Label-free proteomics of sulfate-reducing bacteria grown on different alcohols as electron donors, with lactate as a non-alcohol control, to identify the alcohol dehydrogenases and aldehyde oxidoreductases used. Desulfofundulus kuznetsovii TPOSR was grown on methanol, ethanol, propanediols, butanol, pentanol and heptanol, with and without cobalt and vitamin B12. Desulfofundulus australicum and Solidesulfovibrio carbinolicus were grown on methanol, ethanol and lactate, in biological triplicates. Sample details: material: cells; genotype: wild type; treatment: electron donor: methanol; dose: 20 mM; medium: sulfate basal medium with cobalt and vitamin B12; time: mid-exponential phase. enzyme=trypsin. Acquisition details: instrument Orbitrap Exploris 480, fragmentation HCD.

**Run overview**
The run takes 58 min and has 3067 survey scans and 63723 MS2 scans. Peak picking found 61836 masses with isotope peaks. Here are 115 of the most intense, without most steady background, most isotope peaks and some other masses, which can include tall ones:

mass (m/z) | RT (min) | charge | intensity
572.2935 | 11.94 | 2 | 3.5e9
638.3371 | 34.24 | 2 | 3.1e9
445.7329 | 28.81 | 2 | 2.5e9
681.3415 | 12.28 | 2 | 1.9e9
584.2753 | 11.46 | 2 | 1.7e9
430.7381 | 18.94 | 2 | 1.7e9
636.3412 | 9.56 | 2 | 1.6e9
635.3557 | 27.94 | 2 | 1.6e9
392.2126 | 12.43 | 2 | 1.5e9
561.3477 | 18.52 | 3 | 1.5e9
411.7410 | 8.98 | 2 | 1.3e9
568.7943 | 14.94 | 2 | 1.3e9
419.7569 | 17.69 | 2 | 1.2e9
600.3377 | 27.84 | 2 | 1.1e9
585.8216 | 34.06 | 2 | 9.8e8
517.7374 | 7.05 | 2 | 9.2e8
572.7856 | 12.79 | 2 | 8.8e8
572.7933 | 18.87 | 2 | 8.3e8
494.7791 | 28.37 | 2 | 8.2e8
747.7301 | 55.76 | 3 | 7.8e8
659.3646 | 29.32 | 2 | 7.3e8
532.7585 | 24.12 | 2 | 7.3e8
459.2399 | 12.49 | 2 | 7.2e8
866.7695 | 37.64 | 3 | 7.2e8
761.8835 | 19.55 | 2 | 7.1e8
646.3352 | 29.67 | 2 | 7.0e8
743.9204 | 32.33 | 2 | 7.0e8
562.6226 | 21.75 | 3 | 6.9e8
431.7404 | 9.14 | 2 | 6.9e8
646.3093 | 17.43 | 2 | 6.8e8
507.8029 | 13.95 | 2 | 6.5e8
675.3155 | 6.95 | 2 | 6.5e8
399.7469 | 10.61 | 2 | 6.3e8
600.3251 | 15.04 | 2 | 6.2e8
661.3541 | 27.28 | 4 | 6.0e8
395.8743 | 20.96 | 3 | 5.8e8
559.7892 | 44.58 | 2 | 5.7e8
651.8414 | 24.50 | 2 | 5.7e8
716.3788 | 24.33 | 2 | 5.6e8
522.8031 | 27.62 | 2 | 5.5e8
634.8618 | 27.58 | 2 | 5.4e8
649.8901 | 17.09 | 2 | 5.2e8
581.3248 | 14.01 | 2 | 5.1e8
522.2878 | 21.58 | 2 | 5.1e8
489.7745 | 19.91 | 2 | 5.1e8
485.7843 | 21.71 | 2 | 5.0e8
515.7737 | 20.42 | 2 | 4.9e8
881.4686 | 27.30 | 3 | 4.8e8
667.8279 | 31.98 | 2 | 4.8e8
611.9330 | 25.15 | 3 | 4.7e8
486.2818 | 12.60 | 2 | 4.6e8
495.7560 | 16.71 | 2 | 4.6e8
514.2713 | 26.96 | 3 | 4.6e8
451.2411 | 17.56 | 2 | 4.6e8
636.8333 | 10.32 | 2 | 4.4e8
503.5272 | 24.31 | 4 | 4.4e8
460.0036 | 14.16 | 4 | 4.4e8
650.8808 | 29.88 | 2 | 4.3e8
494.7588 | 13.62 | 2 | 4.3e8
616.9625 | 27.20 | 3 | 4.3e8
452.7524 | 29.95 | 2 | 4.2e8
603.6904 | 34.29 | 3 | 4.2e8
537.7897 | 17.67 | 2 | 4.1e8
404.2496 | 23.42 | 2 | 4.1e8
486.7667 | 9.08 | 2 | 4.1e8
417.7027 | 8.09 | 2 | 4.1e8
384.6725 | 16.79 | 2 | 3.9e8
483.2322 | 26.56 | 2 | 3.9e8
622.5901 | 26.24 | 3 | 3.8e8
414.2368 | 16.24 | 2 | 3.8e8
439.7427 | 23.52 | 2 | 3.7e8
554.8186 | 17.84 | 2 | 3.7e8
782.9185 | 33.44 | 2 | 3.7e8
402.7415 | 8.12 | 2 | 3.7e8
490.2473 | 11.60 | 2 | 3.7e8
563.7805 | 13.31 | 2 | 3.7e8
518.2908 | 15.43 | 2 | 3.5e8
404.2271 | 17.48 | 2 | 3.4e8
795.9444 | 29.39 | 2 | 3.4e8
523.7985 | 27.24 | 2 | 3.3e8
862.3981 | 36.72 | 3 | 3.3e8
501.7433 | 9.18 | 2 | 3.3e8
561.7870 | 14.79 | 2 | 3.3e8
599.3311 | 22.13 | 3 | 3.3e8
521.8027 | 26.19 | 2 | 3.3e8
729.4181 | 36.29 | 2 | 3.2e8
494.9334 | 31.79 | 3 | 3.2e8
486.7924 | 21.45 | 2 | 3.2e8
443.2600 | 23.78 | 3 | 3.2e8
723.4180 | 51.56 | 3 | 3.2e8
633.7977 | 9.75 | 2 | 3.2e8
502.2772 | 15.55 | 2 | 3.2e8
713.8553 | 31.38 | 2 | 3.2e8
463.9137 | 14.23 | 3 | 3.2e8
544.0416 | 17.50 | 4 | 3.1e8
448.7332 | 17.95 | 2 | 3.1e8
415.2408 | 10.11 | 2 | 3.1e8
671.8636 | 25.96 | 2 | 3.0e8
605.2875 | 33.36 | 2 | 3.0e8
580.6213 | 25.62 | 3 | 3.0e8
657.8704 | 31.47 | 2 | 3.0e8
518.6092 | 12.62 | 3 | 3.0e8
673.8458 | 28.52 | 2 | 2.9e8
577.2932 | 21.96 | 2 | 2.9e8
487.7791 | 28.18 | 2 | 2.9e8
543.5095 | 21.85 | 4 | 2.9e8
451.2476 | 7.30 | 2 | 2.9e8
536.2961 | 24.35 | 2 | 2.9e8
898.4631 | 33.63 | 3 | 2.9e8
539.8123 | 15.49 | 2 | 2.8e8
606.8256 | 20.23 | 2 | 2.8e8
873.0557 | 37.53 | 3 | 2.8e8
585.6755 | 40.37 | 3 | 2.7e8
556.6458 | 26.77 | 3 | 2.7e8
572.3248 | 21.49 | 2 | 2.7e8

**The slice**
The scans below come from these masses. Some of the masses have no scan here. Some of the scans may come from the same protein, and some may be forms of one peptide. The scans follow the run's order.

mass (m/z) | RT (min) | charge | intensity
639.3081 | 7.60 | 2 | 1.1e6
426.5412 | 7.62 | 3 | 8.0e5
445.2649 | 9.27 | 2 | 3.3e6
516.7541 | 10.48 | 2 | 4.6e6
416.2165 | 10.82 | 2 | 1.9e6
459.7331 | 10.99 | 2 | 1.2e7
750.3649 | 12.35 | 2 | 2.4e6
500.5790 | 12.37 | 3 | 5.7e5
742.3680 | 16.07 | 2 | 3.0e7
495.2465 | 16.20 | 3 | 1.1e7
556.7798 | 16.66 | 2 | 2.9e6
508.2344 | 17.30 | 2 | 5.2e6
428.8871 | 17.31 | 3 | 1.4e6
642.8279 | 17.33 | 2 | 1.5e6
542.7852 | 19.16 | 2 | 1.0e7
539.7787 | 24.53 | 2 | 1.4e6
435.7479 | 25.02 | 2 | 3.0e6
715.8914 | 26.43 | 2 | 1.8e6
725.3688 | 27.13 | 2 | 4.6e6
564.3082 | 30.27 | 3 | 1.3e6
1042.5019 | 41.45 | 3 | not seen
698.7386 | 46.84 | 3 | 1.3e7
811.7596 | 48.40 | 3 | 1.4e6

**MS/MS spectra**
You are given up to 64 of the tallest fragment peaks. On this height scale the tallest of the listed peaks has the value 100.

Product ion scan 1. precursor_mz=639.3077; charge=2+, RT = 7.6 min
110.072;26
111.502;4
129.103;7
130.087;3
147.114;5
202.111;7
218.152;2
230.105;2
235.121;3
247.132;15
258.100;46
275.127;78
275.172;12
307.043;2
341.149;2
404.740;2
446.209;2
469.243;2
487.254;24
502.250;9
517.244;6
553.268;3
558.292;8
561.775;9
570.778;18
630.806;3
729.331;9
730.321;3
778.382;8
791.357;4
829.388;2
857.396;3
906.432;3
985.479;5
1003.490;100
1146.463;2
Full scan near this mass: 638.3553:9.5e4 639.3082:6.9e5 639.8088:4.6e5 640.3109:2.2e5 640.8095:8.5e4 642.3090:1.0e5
Peaks accounted for:
mz,ion
147.11,y1
218.15,y2
275.17,y3
487.25,y5
558.29,y6
778.38,y8
906.43,y9
1003.49,y10
502.25,y10++
570.78,y11++
275.13,b2
791.36,b7
129.10,y1-H2O
130.09,y1-NH3
469.24,y5-H2O
985.48,y10-H2O
561.78,y11-H2O++
247.13,a2
235.12,internal HP
341.15,internal APDG
446.21,internal PQGY
517.24,internal PQGYA
110.07,imm(H)
Best candidate: HHPQGYAPDGAK
How sure: firm

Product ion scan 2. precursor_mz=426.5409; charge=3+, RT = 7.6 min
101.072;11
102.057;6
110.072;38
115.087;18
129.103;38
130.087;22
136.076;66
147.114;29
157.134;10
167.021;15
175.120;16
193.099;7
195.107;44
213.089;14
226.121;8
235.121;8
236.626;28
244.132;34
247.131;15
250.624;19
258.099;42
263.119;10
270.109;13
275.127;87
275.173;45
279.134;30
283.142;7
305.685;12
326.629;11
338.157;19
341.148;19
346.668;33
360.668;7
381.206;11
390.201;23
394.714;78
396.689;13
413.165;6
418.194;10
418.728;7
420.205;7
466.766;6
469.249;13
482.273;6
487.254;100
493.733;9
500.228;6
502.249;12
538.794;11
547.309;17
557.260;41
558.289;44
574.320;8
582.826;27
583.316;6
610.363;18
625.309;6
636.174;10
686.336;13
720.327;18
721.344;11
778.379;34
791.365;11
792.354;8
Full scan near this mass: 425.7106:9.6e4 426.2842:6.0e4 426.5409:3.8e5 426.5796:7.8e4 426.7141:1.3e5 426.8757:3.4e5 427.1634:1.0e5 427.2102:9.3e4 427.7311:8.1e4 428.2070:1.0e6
Same neutral mass as scan 1, at another charge and at about the same time. Shared peaks include that scan's b2, b7, y1, y3, y5, y6, y8 and y10++.
Peaks accounted for:
mz,ion
147.11,y1
275.17,y3
390.20,y4
487.25,y5
244.13,y5++
558.29,y6
778.38,y8
502.25,y10++
275.13,b2
250.62,b4++
557.26,b5
279.13,b5++
720.33,b6
360.67,b6++
791.37,b7
129.10,y1-H2O
130.09,y1-NH3
493.73,y10-NH3++
247.13,a2
213.09,internal PD
226.12,internal PQ
235.12,internal HP
270.11,internal PDG
283.14,internal PQG
341.15,internal APDG
420.21,internal HPQG
101.07,imm(Q)
110.07,imm(H)
136.08,imm(Y)
Best candidate: HHPQGYAPDGAK
How sure: firm

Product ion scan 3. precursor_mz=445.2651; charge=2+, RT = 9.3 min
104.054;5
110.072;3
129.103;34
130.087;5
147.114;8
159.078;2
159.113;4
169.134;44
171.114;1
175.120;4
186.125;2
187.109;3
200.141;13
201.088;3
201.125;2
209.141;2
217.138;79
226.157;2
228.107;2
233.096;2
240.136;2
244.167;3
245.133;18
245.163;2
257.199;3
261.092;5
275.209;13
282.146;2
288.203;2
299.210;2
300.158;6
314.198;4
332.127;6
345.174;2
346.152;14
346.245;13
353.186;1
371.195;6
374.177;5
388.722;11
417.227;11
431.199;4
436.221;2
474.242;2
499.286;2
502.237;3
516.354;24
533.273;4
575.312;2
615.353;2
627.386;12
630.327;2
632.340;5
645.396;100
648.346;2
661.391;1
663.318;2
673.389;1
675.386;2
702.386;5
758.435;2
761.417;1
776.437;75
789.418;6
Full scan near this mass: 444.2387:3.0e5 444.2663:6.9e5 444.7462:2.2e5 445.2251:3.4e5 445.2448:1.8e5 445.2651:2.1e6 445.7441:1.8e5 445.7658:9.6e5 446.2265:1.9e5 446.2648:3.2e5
Peaks accounted for:
mz,ion
147.11,y1
275.21,y2
346.25,y3
516.35,y5
645.40,y6
776.44,y7
388.72,y7++
245.13,b2
374.18,b3
129.10,y1-H2O
130.09,y1-NH3
257.20,y2-H2O
627.39,y6-H2O
314.20,y6-H2O++
217.14,a2
171.11,internal AV
200.14,internal AK
201.09,internal EA
233.10,internal ME-CO
261.09,internal ME
282.15,internal EAV-H2O
299.21,internal VAK
300.16,internal EAV
332.13,internal MEA
371.20,internal EAVA
431.20,internal MEAV
104.05,imm(M)
Best candidate: IMEAVAKK
How sure: good

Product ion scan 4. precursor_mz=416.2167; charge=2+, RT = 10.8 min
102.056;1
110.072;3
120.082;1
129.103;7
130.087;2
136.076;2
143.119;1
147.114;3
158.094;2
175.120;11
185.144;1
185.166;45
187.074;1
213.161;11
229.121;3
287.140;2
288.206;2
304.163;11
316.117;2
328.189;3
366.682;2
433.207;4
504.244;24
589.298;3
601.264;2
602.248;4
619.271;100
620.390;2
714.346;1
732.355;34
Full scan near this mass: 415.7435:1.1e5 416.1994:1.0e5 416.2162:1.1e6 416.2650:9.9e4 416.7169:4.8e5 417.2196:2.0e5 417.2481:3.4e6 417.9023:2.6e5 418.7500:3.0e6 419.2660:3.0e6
Peaks accounted for:
mz,ion
175.12,y1
304.16,y2
433.21,y3
504.24,y4
619.27,y5
732.36,y6
366.68,y6++
213.16,b2
328.19,b3
158.09,y1-NH3
287.14,y2-NH3
601.26,y5-H2O
602.25,y5-NH3
714.35,y6-H2O
185.17,a2
187.07,internal DA
229.12,internal LD
316.12,internal DAE
102.06,imm(E)
Best candidate: VLDAEER
How sure: firm

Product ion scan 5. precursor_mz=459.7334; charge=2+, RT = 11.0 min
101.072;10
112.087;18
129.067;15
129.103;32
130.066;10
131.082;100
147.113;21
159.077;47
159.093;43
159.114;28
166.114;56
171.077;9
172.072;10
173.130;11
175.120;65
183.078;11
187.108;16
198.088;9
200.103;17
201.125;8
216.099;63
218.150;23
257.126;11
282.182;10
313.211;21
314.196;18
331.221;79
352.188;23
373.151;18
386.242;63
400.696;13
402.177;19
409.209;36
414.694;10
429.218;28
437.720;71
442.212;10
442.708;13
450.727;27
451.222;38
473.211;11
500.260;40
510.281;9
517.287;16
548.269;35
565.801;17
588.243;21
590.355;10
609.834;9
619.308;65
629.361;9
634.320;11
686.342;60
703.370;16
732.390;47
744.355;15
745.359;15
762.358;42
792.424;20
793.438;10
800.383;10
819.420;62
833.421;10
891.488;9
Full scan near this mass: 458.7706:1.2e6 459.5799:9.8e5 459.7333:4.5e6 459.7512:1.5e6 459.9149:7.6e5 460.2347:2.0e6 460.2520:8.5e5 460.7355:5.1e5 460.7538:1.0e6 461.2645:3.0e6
Peaks accounted for:
mz,ion
175.12,y1
331.22,y2
517.29,y4
703.37,y5
352.19,y5++
409.21,y6++
216.10,b2
402.18,b3
473.21,b4
588.24,b5
744.36,b6
313.21,y2-H2O
314.20,y2-NH3
429.22,y3-NH3
500.26,y4-NH3
686.34,y5-NH3
800.38,y6-NH3
400.70,y6-NH3++
198.09,b2-H2O
450.73,p-H2O++
451.22,p-NH3++
373.15,internal WAD
112.09,imm(R-NH3)
159.09,imm(W)
Best candidate: TNWADRR
How sure: firm

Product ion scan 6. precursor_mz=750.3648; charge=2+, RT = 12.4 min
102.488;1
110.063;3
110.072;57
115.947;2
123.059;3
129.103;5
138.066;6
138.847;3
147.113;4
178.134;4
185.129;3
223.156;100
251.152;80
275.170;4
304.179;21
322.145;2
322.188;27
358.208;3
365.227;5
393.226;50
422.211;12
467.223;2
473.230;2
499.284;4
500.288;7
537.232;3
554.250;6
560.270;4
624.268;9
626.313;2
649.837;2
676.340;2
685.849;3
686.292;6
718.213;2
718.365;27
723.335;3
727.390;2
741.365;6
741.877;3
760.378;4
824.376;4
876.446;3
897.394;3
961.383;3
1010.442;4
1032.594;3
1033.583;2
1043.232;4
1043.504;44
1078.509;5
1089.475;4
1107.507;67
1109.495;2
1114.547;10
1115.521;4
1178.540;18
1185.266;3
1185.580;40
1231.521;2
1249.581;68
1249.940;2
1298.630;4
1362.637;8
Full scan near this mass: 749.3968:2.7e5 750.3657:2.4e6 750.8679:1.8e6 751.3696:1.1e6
Peaks accounted for:
mz,ion
147.11,y1
275.17,y3
422.21,y4
537.23,y5
624.27,y6
723.34,y7
824.38,y8
1010.44,y10
1107.51,y11
554.25,y11++
1178.54,y12
1249.58,y13
1362.64,y14
251.15,b2
322.19,b3
393.23,b4
676.34,b7
876.45,b9
1078.51,b11
129.10,y1-H2O
358.21,y4-CH4SO
560.27,y6-CH4SO
760.38,y8-CH4SO
1043.50,y11-CH4SO
1089.48,y11-H2O
1185.58,y13-CH4SO
304.18,b3-H2O
223.16,a2
365.23,a4
718.37,p-CH4SO++
741.37,p-H2O++
185.13,internal IA
110.07,imm(H)
Best candidate: HIAAPGETVSDM(ox)GAK
How sure: firm

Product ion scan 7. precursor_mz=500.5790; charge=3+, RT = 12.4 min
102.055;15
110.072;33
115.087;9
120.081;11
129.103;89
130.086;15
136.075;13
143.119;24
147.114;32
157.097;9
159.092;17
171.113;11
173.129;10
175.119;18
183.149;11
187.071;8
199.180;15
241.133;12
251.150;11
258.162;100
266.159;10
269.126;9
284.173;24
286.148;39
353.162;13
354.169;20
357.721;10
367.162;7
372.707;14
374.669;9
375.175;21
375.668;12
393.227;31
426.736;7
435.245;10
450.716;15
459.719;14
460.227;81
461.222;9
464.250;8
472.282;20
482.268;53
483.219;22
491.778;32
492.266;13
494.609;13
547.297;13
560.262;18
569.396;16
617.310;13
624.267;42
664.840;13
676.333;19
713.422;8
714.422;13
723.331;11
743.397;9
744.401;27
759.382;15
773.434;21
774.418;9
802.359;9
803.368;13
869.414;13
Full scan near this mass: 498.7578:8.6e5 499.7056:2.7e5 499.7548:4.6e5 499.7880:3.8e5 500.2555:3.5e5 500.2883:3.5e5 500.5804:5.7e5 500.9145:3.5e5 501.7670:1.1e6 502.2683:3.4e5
The same neutral mass as scan 6, in a different charge state and at about the same time. Shared peaks include that scan's b2, b4, b7, y1, y6 and y7.
Peaks accounted for:
mz,ion
147.11,y1
624.27,y6
723.33,y7
251.15,b2
393.23,b4
547.30,b6
676.33,b7
129.10,y1-H2O
130.09,y1-NH3
560.26,y6-CH4SO
353.16,y7-H2O++
759.38,b8-H2O
102.06,imm(E)
110.07,imm(H)
Best candidate: HIAAPGETVSDM(ox)GAK
How sure: firm

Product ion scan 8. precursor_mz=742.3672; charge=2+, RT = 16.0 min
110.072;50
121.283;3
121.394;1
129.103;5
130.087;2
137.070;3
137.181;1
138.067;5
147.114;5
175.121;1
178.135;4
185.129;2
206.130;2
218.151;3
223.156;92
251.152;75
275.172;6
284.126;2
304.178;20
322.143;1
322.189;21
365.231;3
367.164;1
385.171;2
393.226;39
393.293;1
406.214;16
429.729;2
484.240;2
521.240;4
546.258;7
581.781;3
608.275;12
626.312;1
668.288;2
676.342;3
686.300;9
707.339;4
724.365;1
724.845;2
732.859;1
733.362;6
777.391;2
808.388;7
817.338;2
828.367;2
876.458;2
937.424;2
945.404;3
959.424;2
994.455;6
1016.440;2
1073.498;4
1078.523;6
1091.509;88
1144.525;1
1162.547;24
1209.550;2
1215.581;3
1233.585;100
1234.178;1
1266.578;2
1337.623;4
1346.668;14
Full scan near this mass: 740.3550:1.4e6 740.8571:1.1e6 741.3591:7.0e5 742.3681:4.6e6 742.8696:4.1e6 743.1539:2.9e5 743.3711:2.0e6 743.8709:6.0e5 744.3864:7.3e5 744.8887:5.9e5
Relative to scan 6, the neutral mass is about 16.00 Da lighter. The peaks in common include scan 6's b2, b3, b4, b7, b9, b11, y1 and y3. Moved by the same mass: scan 6's y4 to 406.21, y5 to 521.24, y6 to 608.28, y7 to 707.34, y8 to 808.39.
Peaks accounted for:
mz,ion
147.11,y1
218.15,y2
275.17,y3
406.21,y4
521.24,y5
608.28,y6
707.34,y7
808.39,y8
937.42,y9
994.46,y10
1091.51,y11
546.26,y11++
1162.55,y12
581.78,y12++
1233.59,y13
1346.67,y14
251.15,b2
322.19,b3
393.23,b4
676.34,b7
777.39,b8
876.46,b9
1078.52,b11
1266.58,b13
1337.62,b14
129.10,y1-H2O
130.09,y1-NH3
1073.50,y11-H2O
1144.53,y12-H2O
1215.58,y13-H2O
304.18,b3-H2O
429.73,b9-H2O++
223.16,a2
365.23,a4
733.36,p-H2O++
185.13,internal IA
284.13,internal PGE
385.17,internal PGET
484.24,internal PGETV
110.07,imm(H)
Best candidate: HIAAPGETVSDMGAK
How sure: firm

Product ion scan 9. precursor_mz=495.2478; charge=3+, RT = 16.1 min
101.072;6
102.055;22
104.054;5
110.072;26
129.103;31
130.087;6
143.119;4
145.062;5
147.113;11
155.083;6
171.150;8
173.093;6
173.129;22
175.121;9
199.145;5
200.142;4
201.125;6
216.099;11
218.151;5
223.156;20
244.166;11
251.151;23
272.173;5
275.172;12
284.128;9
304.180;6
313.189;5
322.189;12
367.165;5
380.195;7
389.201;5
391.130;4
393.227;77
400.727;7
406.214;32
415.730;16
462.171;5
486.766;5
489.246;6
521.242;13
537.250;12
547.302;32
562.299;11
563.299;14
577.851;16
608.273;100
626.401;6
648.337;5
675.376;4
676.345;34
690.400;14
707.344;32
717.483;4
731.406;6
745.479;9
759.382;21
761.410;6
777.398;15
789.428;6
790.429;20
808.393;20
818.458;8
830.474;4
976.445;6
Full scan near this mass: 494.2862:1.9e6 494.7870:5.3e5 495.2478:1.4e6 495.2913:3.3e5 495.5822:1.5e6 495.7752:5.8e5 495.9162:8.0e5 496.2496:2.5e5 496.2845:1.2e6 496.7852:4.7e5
Same neutral mass as scan 8, at another charge and at about the same time. Shared peaks include scan 8's y1, y2, y3, y4, y5, y6, y7 and y8.
Peaks accounted for:
mz,ion
147.11,y1
218.15,y2
275.17,y3
406.21,y4
521.24,y5
608.27,y6
707.34,y7
808.39,y8
251.15,b2
322.19,b3
393.23,b4
547.30,b6
676.35,b7
777.40,b8
389.20,b8++
129.10,y1-H2O
130.09,y1-NH3
200.14,y2-H2O
201.13,y2-NH3
976.45,y10-H2O
537.25,y11-H2O++
304.18,b3-H2O
759.38,b8-H2O
380.20,b8-H2O++
223.16,a2
489.25,p-H2O+++
155.08,internal PG
284.13,internal PGE
391.13,internal SDMG
102.06,imm(E)
104.05,imm(M)
110.07,imm(H)
Best candidate: HIAAPGETVSDMGAK
How sure: firm

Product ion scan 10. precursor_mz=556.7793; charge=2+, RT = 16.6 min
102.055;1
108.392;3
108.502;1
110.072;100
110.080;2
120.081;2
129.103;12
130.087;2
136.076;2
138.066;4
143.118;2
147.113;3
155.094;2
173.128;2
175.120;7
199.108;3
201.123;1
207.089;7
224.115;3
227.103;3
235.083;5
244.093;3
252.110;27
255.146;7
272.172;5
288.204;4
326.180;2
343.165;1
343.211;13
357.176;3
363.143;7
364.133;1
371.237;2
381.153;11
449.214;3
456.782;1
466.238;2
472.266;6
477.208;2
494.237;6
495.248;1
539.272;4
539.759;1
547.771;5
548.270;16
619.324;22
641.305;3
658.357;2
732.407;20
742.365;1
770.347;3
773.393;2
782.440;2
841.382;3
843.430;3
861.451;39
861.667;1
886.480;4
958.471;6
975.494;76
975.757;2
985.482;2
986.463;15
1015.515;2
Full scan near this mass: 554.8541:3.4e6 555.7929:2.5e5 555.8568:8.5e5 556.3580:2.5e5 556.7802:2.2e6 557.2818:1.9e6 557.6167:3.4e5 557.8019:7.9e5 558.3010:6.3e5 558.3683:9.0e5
Peaks accounted for:
mz,ion
175.12,y1
272.17,y2
343.21,y3
619.32,y5
732.41,y6
861.45,y7
975.49,y8
252.11,b2
381.15,b3
494.24,b4
641.31,b5
770.35,b6
841.38,b7
255.15,y2-NH3
326.18,y3-NH3
843.43,y7-H2O
958.47,y8-NH3
235.08,b2-NH3
363.14,b3-H2O
477.21,b4-NH3
224.12,a2
547.77,p-H2O++
548.27,p-NH3++
244.09,internal NE
357.18,internal NEI
102.06,imm(E)
110.07,imm(H)
120.08,imm(F)
Best candidate: HNEIFEAPR
How sure: firm

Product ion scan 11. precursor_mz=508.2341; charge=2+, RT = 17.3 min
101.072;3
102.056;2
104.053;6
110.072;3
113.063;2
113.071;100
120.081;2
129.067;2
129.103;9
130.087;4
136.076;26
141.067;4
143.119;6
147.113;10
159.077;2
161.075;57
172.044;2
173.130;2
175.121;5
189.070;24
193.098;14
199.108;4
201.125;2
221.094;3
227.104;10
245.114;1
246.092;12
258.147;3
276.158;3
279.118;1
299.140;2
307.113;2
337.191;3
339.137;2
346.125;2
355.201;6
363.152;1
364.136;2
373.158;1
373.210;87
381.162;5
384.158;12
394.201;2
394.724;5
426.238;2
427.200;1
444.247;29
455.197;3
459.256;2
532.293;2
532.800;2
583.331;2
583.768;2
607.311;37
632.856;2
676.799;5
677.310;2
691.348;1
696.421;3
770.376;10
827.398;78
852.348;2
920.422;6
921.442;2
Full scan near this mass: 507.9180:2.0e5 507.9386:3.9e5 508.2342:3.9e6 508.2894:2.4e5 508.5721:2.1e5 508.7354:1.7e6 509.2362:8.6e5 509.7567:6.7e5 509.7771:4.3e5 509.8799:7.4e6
Peaks accounted for:
mz,ion
147.11,y1
276.16,y2
373.21,y3
444.25,y4
607.31,y5
770.38,y6
827.40,y7
189.07,b2
246.09,b3
129.10,y1-H2O
130.09,y1-NH3
258.15,y2-H2O
355.20,y3-H2O
426.24,y4-H2O
161.08,a2
193.10,internal GY-CO
199.11,internal PE-CO
221.09,internal GY
227.10,internal PE
384.16,internal GYY
455.20,internal GYYA
102.06,imm(E)
104.05,imm(M)
136.08,imm(Y)
Best candidate: GMGYYAPEK
How sure: firm

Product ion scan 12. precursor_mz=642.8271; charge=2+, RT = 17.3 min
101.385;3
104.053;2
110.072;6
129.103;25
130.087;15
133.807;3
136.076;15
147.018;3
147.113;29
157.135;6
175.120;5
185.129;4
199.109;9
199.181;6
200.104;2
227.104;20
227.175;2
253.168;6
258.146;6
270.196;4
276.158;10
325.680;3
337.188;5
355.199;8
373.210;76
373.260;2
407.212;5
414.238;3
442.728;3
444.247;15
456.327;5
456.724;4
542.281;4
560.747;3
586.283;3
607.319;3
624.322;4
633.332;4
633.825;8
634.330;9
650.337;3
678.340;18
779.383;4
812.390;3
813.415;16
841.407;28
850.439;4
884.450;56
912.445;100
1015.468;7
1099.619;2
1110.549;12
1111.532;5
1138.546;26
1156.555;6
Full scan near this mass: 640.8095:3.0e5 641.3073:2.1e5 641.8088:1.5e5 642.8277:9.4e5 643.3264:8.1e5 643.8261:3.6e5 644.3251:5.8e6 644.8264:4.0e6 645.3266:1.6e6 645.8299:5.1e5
Against scan 11, this peptide measures about 269.19 Da heavier. The peaks in common include scan 11's y1, y2, y3, y4 and y5.
Peaks accounted for:
mz,ion
147.11,y1
276.16,y2
373.21,y3
444.25,y4
607.32,y5
1015.47,y9
586.28,y10++
270.20,b2
258.15,b5++
678.34,b6
841.41,b7
912.45,b8
456.72,b8++
1138.55,b10
129.10,y1-H2O
130.09,y1-NH3
355.20,y3-H2O
253.17,b2-NH3
813.42,a7
884.45,a8
1110.55,a10
633.83,p-H2O++
199.11,internal PE-CO
227.10,internal PE
104.05,imm(M)
136.08,imm(Y)
634.33,p-H2O++ iso1
Best candidate: IRGMGYYAPEK
How sure: firm

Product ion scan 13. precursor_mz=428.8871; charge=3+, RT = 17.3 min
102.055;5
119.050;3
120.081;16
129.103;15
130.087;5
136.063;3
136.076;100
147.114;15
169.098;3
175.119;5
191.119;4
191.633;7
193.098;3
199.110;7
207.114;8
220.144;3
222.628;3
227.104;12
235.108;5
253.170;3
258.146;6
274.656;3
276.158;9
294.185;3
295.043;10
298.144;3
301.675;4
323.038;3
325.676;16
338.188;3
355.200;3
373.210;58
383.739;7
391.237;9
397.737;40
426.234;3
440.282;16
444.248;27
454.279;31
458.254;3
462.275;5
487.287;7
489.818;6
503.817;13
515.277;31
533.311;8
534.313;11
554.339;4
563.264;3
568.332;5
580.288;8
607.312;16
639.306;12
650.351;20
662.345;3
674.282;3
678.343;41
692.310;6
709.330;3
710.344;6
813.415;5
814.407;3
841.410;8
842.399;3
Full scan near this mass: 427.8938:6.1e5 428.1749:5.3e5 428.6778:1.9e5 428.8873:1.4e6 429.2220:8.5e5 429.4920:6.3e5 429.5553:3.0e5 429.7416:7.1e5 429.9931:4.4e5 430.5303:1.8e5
Same neutral mass as scan 12, at another charge and at about the same time. Recurring here: that scan's b5++, b6, b7, y1, y2, y3, y4 and y5.
Peaks accounted for:
mz,ion
147.11,y1
276.16,y2
373.21,y3
444.25,y4
222.63,y4++
607.31,y5
458.25,b4
515.28,b5
258.15,b5++
678.34,b6
841.41,b7
129.10,y1-H2O
130.09,y1-NH3
355.20,y3-H2O
426.23,y4-H2O
253.17,b2-NH3
487.29,a5
650.35,a6
813.42,a7
169.10,internal AP
199.11,internal PE-CO
207.11,internal YA-CO
227.10,internal PE
235.11,internal YA
298.14,internal APE
102.06,imm(E)
136.08,imm(Y)
Best candidate: IRGMGYYAPEK
How sure: firm

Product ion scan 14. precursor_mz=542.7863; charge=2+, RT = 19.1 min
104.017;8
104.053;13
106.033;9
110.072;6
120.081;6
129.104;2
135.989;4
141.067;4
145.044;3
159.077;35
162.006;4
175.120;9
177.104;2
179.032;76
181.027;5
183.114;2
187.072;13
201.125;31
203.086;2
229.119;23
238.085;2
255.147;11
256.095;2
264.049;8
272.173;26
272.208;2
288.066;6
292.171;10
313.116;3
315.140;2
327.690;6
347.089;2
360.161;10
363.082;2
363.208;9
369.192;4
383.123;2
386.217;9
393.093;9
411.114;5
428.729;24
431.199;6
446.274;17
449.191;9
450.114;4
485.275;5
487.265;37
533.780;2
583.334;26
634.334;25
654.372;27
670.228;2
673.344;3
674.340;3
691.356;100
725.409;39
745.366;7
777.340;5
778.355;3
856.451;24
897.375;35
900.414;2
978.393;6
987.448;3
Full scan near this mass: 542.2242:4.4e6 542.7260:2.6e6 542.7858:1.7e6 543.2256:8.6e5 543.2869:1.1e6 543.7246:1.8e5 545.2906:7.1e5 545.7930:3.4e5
Peaks accounted for:
mz,ion
175.12,y1
446.27,y4
583.33,y5
292.17,y5++
654.37,y6
327.69,y6++
725.41,y7
363.21,y7++
856.45,y8
428.73,y8++
485.28,y9++
229.12,b2
360.16,b3
431.20,b4
201.13,a2
533.78,p-H2O++
104.05,imm(M)
110.07,imm(H)
Best candidate: DLMAAHGLTR
How sure: firm

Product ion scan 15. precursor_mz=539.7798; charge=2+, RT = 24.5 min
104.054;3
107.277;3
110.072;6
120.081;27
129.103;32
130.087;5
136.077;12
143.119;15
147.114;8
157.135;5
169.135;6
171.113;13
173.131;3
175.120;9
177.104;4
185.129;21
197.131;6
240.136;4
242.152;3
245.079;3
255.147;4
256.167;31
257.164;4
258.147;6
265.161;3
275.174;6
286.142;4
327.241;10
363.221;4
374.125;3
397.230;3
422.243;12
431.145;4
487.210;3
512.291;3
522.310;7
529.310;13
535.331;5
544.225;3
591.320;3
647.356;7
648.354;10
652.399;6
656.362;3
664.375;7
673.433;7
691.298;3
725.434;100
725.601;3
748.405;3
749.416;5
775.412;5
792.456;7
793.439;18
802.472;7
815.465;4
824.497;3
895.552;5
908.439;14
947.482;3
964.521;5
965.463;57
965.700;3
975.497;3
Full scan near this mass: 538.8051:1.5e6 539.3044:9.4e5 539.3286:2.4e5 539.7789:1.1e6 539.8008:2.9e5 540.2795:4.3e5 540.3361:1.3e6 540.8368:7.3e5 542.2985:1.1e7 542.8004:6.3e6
Peaks accounted for:
mz,ion
147.11,y1
275.17,y2
422.24,y3
535.33,y4
664.38,y5
908.44,y7
965.46,y8
171.11,b2
286.14,b3
544.23,b5
129.10,y1-H2O
130.09,y1-NH3
257.16,y2-H2O
647.36,y5-NH3
775.41,y6-H2O
143.12,a2
258.15,a3
374.13,internal DEE
431.15,internal GDEE
487.21,internal DEEL
120.08,imm(F)
Best candidate: IGDEELFQK
How sure: firm

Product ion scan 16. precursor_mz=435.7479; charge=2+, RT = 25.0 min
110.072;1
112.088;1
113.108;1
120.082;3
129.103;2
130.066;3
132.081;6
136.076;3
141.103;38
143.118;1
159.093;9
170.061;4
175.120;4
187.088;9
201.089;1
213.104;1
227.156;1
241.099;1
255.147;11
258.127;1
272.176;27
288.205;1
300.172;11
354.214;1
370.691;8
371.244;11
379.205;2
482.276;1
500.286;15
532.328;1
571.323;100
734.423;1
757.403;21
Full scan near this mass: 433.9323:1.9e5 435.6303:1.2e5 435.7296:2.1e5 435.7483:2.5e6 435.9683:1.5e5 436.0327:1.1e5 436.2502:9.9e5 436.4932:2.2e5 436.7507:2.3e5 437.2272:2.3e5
Peaks accounted for:
mz,ion
175.12,y1
272.18,y2
371.24,y3
500.29,y4
571.32,y5
757.40,y6
379.21,y6++
300.17,b2
255.15,y2-NH3
354.21,y3-NH3
482.28,y4-H2O
370.69,y6-NH3++
201.09,internal AE
258.13,internal WA
112.09,imm(R-NH3)
159.09,imm(W)
Best candidate: LWAEVPR
How sure: firm

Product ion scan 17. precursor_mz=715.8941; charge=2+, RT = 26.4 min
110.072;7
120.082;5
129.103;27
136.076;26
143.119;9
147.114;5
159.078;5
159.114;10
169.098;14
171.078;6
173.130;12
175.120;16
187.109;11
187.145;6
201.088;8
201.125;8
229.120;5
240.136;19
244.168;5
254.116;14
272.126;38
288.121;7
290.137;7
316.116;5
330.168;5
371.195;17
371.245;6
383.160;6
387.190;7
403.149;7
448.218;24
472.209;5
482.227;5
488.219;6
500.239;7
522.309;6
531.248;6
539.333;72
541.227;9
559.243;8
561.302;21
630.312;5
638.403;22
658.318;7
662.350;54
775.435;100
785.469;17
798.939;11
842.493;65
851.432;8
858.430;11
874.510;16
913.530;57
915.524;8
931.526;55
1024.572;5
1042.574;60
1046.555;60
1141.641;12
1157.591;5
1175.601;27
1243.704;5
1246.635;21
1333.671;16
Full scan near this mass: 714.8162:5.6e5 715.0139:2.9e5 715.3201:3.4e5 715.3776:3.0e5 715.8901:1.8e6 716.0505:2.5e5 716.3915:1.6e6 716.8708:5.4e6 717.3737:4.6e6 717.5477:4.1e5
Peaks accounted for:
mz,ion
175.12,y1
371.25,y3
539.33,y5
638.40,y6
785.47,y7
842.49,y8
913.53,y9
1042.57,y10
1141.64,y11
290.14,b3
1157.59,b12
522.31,y5-NH3
1024.57,y10-H2O
171.08,b2-H2O
272.13,b3-H2O
371.20,b4-H2O
500.24,b5-H2O
330.17,internal TVE
120.08,imm(F)
Best candidate: STTVEAGFVPAPVR
How sure: firm
Likely interfering peptide: VSAENGVLTISGER, 2+, precursor 716.38. Ions: b2 187.11, b4 387.19, y4 448.22, y5 561.30, y6 662.35, y7 775.44, y8 874.51, y9 931.53

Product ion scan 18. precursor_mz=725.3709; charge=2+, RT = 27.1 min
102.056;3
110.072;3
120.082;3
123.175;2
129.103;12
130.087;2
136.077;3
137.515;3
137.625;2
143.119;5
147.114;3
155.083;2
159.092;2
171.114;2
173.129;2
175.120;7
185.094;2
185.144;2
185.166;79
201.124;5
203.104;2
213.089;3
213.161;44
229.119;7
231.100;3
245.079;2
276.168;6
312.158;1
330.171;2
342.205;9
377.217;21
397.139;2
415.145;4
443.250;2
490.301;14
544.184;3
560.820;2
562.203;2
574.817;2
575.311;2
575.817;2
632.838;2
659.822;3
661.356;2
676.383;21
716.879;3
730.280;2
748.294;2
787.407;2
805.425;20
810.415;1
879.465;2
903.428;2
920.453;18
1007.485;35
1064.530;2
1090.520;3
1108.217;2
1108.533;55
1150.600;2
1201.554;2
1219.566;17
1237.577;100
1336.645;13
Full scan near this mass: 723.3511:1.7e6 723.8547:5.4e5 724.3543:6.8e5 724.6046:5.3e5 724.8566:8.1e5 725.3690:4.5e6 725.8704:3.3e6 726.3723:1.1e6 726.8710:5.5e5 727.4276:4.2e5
Peaks accounted for:
mz,ion
175.12,y1
276.17,y2
377.22,y3
490.30,y4
676.38,y5
805.43,y6
920.45,y7
1007.49,y8
1108.53,y9
1237.58,y10
1336.65,y11
213.16,b2
342.21,b3
443.25,b4
787.41,y6-H2O
903.43,y7-NH3
1090.52,y9-H2O
1219.57,y10-H2O
659.82,y11-H2O++
185.17,a2
185.09,internal TT-H2O
201.12,internal VE-CO
203.10,internal TT
213.09,internal ET-H2O
229.12,internal VE
231.10,internal ET
245.08,internal DE
312.16,internal VET-H2O
330.17,internal VET
102.06,imm(E)
159.09,imm(W)
Best candidate: IVETSDEWITTR
How sure: firm

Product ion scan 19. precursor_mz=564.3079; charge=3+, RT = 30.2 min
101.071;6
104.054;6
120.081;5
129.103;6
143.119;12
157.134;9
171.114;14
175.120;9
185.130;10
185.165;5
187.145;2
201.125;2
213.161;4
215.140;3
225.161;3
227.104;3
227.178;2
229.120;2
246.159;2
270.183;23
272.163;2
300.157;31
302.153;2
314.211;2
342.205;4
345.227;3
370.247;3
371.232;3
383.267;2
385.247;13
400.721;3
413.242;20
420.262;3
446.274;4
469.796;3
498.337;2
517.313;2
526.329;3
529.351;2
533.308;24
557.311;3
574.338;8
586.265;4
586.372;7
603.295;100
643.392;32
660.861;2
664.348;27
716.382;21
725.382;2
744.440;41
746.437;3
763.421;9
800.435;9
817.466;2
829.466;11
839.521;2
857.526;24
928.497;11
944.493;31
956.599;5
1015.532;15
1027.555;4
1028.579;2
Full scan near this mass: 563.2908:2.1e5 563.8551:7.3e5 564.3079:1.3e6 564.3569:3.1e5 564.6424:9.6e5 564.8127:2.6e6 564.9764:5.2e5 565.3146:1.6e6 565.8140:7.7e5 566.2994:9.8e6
Peaks accounted for:
mz,ion
175.12,y1
246.16,y2
345.23,y3
446.27,y4
533.31,y5
664.35,y6
763.42,y7
370.25,b3
517.31,b4
574.34,b5
800.44,b7
400.72,b7++
928.50,b8
1027.56,b9
225.16,b2-NH3
557.31,b5-NH3
272.16,internal TVA
302.15,internal FGP
101.07,imm(Q)
104.05,imm(M)
120.08,imm(F)
Best candidate: KLQFGPEQVMSTVAR
How sure: firm
Likely interfering peptide: GIVLTGGGALLR, 2+, precursor 563.86. Ions: b2 171.11, b3 270.18, b4 383.27, y5 529.35, y6 586.37, y7 643.39, y8 744.44, y9 857.53, y10 956.60

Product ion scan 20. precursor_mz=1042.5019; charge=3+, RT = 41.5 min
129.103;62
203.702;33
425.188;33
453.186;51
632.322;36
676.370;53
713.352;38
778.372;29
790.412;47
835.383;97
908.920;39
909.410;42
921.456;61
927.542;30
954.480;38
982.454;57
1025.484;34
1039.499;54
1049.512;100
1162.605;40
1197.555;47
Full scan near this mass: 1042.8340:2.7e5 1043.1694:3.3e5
Peaks accounted for:
mz,ion
676.37,y6
790.41,y7
921.46,y8
1049.51,y9
1162.61,y10
453.19,b6
954.48,b10
1197.56,b13
713.35,b15++
835.38,b17++
908.92,b18++
982.45,b19++
129.10,y1-H2O
Best candidate: GGGSGHPYKLGDAIDEDFFLQMNGPEVFK
How sure: good

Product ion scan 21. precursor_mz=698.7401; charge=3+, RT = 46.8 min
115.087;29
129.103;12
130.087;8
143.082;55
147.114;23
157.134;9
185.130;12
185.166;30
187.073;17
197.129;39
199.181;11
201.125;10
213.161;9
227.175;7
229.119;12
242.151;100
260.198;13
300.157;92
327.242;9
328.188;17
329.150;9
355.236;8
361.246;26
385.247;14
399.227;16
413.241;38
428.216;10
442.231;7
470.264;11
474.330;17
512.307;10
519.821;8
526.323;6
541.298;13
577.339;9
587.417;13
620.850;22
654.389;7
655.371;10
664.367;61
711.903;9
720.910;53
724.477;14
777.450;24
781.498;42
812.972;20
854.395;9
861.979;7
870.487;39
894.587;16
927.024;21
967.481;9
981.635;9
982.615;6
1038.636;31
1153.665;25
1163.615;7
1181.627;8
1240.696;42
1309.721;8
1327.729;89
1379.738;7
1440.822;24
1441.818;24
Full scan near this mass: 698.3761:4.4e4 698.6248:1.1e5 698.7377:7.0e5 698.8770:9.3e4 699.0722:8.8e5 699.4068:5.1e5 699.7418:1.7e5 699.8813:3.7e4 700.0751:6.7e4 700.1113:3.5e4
Peaks accounted for:
mz,ion
147.11,y1
260.20,y2
361.25,y3
474.33,y4
587.42,y5
724.48,y6
781.50,y7
894.59,y8
1038.64,y10
519.82,y10++
1153.67,y11
577.34,y11++
1240.70,y12
620.85,y12++
1327.73,y13
664.37,y13++
1440.82,y14
720.91,y14++
777.45,y15++
812.97,y16++
870.49,y17++
927.02,y18++
143.08,b2
242.15,b3
355.24,b4
470.26,b5
541.30,b6
654.39,b7
129.10,y1-H2O
130.09,y1-NH3
1309.72,y13-H2O
711.90,y14-H2O++
861.98,y17-NH3++
115.09,a2
327.24,a4
157.13,internal AL-CO
185.13,internal AL
185.17,internal VI-CO
187.07,internal DA
199.18,internal LL-CO
201.13,internal LS
213.16,internal VI
227.18,internal LL
229.12,internal ID
300.16,internal IDA
328.19,internal VID
385.25,internal ALLS
399.23,internal AVID
413.24,internal IDAL
1441.82,y14 iso1
Best candidate: AAVIDALLSSDGSLGHLLTIK
How sure: firm

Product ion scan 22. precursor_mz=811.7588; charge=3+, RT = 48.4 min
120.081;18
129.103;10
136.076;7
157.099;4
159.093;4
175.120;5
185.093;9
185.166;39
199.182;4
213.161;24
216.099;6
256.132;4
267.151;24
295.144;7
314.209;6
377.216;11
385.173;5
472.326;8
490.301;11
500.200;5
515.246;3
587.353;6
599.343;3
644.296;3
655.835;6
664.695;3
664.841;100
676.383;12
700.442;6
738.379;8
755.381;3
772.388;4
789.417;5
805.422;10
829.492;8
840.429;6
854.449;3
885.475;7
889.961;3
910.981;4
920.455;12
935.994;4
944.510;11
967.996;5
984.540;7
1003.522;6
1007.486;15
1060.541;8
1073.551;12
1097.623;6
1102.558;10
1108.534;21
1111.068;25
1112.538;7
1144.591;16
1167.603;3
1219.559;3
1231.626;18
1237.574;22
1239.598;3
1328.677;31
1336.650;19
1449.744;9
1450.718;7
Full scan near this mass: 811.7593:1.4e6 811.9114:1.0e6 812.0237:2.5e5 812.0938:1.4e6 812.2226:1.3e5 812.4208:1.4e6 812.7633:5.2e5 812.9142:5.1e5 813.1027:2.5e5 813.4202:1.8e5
Relative to scan 18, the neutral mass is about 983.53 Da heavier. Shared peaks include that scan's y4, y5, y6, y7, y8, y9, y10 and y11.
Peaks accounted for:
mz,ion
175.12,y1
377.22,y3
490.30,y4
676.38,y5
805.42,y6
920.46,y7
1007.49,y8
1108.53,y9
1237.57,y10
1336.65,y11
1449.74,y12
789.42,y13++
968.00,y16++
1003.52,y17++
1060.54,y18++
1111.07,y19++
1167.60,y20++
213.16,b2
314.21,b3
984.54,b9
1097.62,b10
1219.56,y10-H2O
1102.56,y19-NH3++
185.17,a2
216.10,internal TN
159.09,imm(W)
Best candidate: VLTNADLEKIVETSDEWITTR
How sure: firm
Likely interfering peptide: FFPSAEDEIDALLR, 2+, precursor 811.91. Ions: b2 295.14, y4 472.33, y5 587.35, y6 700.44, y8 944.51, y9 1073.55, y10 1144.59, y11 1231.63, y12 1328.68

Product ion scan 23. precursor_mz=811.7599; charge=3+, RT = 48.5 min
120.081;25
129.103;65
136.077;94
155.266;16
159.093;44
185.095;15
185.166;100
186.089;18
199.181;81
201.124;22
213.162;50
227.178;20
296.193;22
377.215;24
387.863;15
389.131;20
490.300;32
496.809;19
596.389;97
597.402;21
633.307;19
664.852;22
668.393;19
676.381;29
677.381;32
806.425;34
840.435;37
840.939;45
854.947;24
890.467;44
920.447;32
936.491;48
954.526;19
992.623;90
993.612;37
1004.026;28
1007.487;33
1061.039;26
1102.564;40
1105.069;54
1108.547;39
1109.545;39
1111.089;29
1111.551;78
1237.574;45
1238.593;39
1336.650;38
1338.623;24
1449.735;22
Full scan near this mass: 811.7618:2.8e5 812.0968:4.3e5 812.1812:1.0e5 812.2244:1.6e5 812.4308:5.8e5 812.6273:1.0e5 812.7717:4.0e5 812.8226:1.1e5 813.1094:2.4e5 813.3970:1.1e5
Same precursor as scan 22 and at about the same time. The peaks in common include scan 22's y4, y5, y7, y8, y9, y10, y11 and y12.
Peaks accounted for:
mz,ion
377.22,y3
490.30,y4
676.38,y5
920.45,y7
1007.49,y8
1108.55,y9
1237.57,y10
1336.65,y11
1449.74,y12
213.16,b2
1102.56,y19-NH3++
296.19,b3-H2O
806.43,b15-NH3++
185.17,a2
159.09,imm(W)
1109.55,y9 iso1
Best candidate: VLTNADLEKIVETSDEWITTR
How sure: firm

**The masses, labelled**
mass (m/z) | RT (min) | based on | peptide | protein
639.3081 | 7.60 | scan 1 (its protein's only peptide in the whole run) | HHPQGYAPDGAK | Uncharacterized protein (A0A4P6HPQ1) (rests on one peptide)
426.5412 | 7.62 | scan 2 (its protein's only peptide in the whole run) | HHPQGYAPDGAK | Uncharacterized protein (A0A4P6HPQ1) (rests on one peptide)
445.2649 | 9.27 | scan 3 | IMEAVAKK | fabH
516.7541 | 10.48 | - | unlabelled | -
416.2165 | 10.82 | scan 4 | VLDAEER | Fe-S oxidoreductase (A0A1M5D0S1)
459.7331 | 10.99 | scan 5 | TNWADRR | fabH
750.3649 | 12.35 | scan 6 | HIAAPGETVSDM(ox)GAK | fabH
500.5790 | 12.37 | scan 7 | HIAAPGETVSDM(ox)GAK | fabH
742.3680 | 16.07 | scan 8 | HIAAPGETVSDMGAK | fabH
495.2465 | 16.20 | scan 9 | HIAAPGETVSDMGAK | fabH
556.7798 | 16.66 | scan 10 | HNEIFEAPR | Fe-S oxidoreductase (A0A1M5D0S1)
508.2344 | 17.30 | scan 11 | GMGYYAPEK | fabH
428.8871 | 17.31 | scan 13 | IRGMGYYAPEK | fabH
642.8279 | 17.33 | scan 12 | IRGMGYYAPEK | fabH
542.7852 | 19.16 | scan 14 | DLMAAHGLTR | fabH
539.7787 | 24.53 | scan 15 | IGDEELFQK | Fe-S oxidoreductase (A0A1M5D0S1)
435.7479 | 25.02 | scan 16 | LWAEVPR | Fe-S oxidoreductase (A0A1M5D0S1)
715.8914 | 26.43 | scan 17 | STTVEAGFVPAPVR | a variant or close relative of Fe-S oxidoreductase (A0A1M5D0S1)
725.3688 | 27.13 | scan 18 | IVETSDEWITTR | fabH
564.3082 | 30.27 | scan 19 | KLQFGPEQVMSTVAR | fabH
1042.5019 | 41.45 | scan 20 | GGGSGHPYKLGDAIDEDFFLQMNGPEVFK | fabH
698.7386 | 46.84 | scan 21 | AAVIDALLSSDGSLGHLLTIK | fabH
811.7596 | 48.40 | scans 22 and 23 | VLTNADLEKIVETSDEWITTR | fabH

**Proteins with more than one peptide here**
- Scans 3, 5, 6, 7, 8, 9, 11, 12, 13, 14, 18, 19, 20, 21, 22 and 23: 11 peptides of Beta-ketoacyl-[acyl-carrier-protein] synthase III (fabH, A0A4P6HM95, Solidesulfovibrio carbinolicus). These scans cover residues 7-38, 45-59, 148-154, 178-227, 239-248 and 263-284 of its 330 residues.
- Scans 4, 10, 15, 16 and 17: 5 peptides of Fe-S oxidoreductase (SAMN02745218_02686, A0A1M5D0S1, Desulfofundulus australicus) or of its close relatives.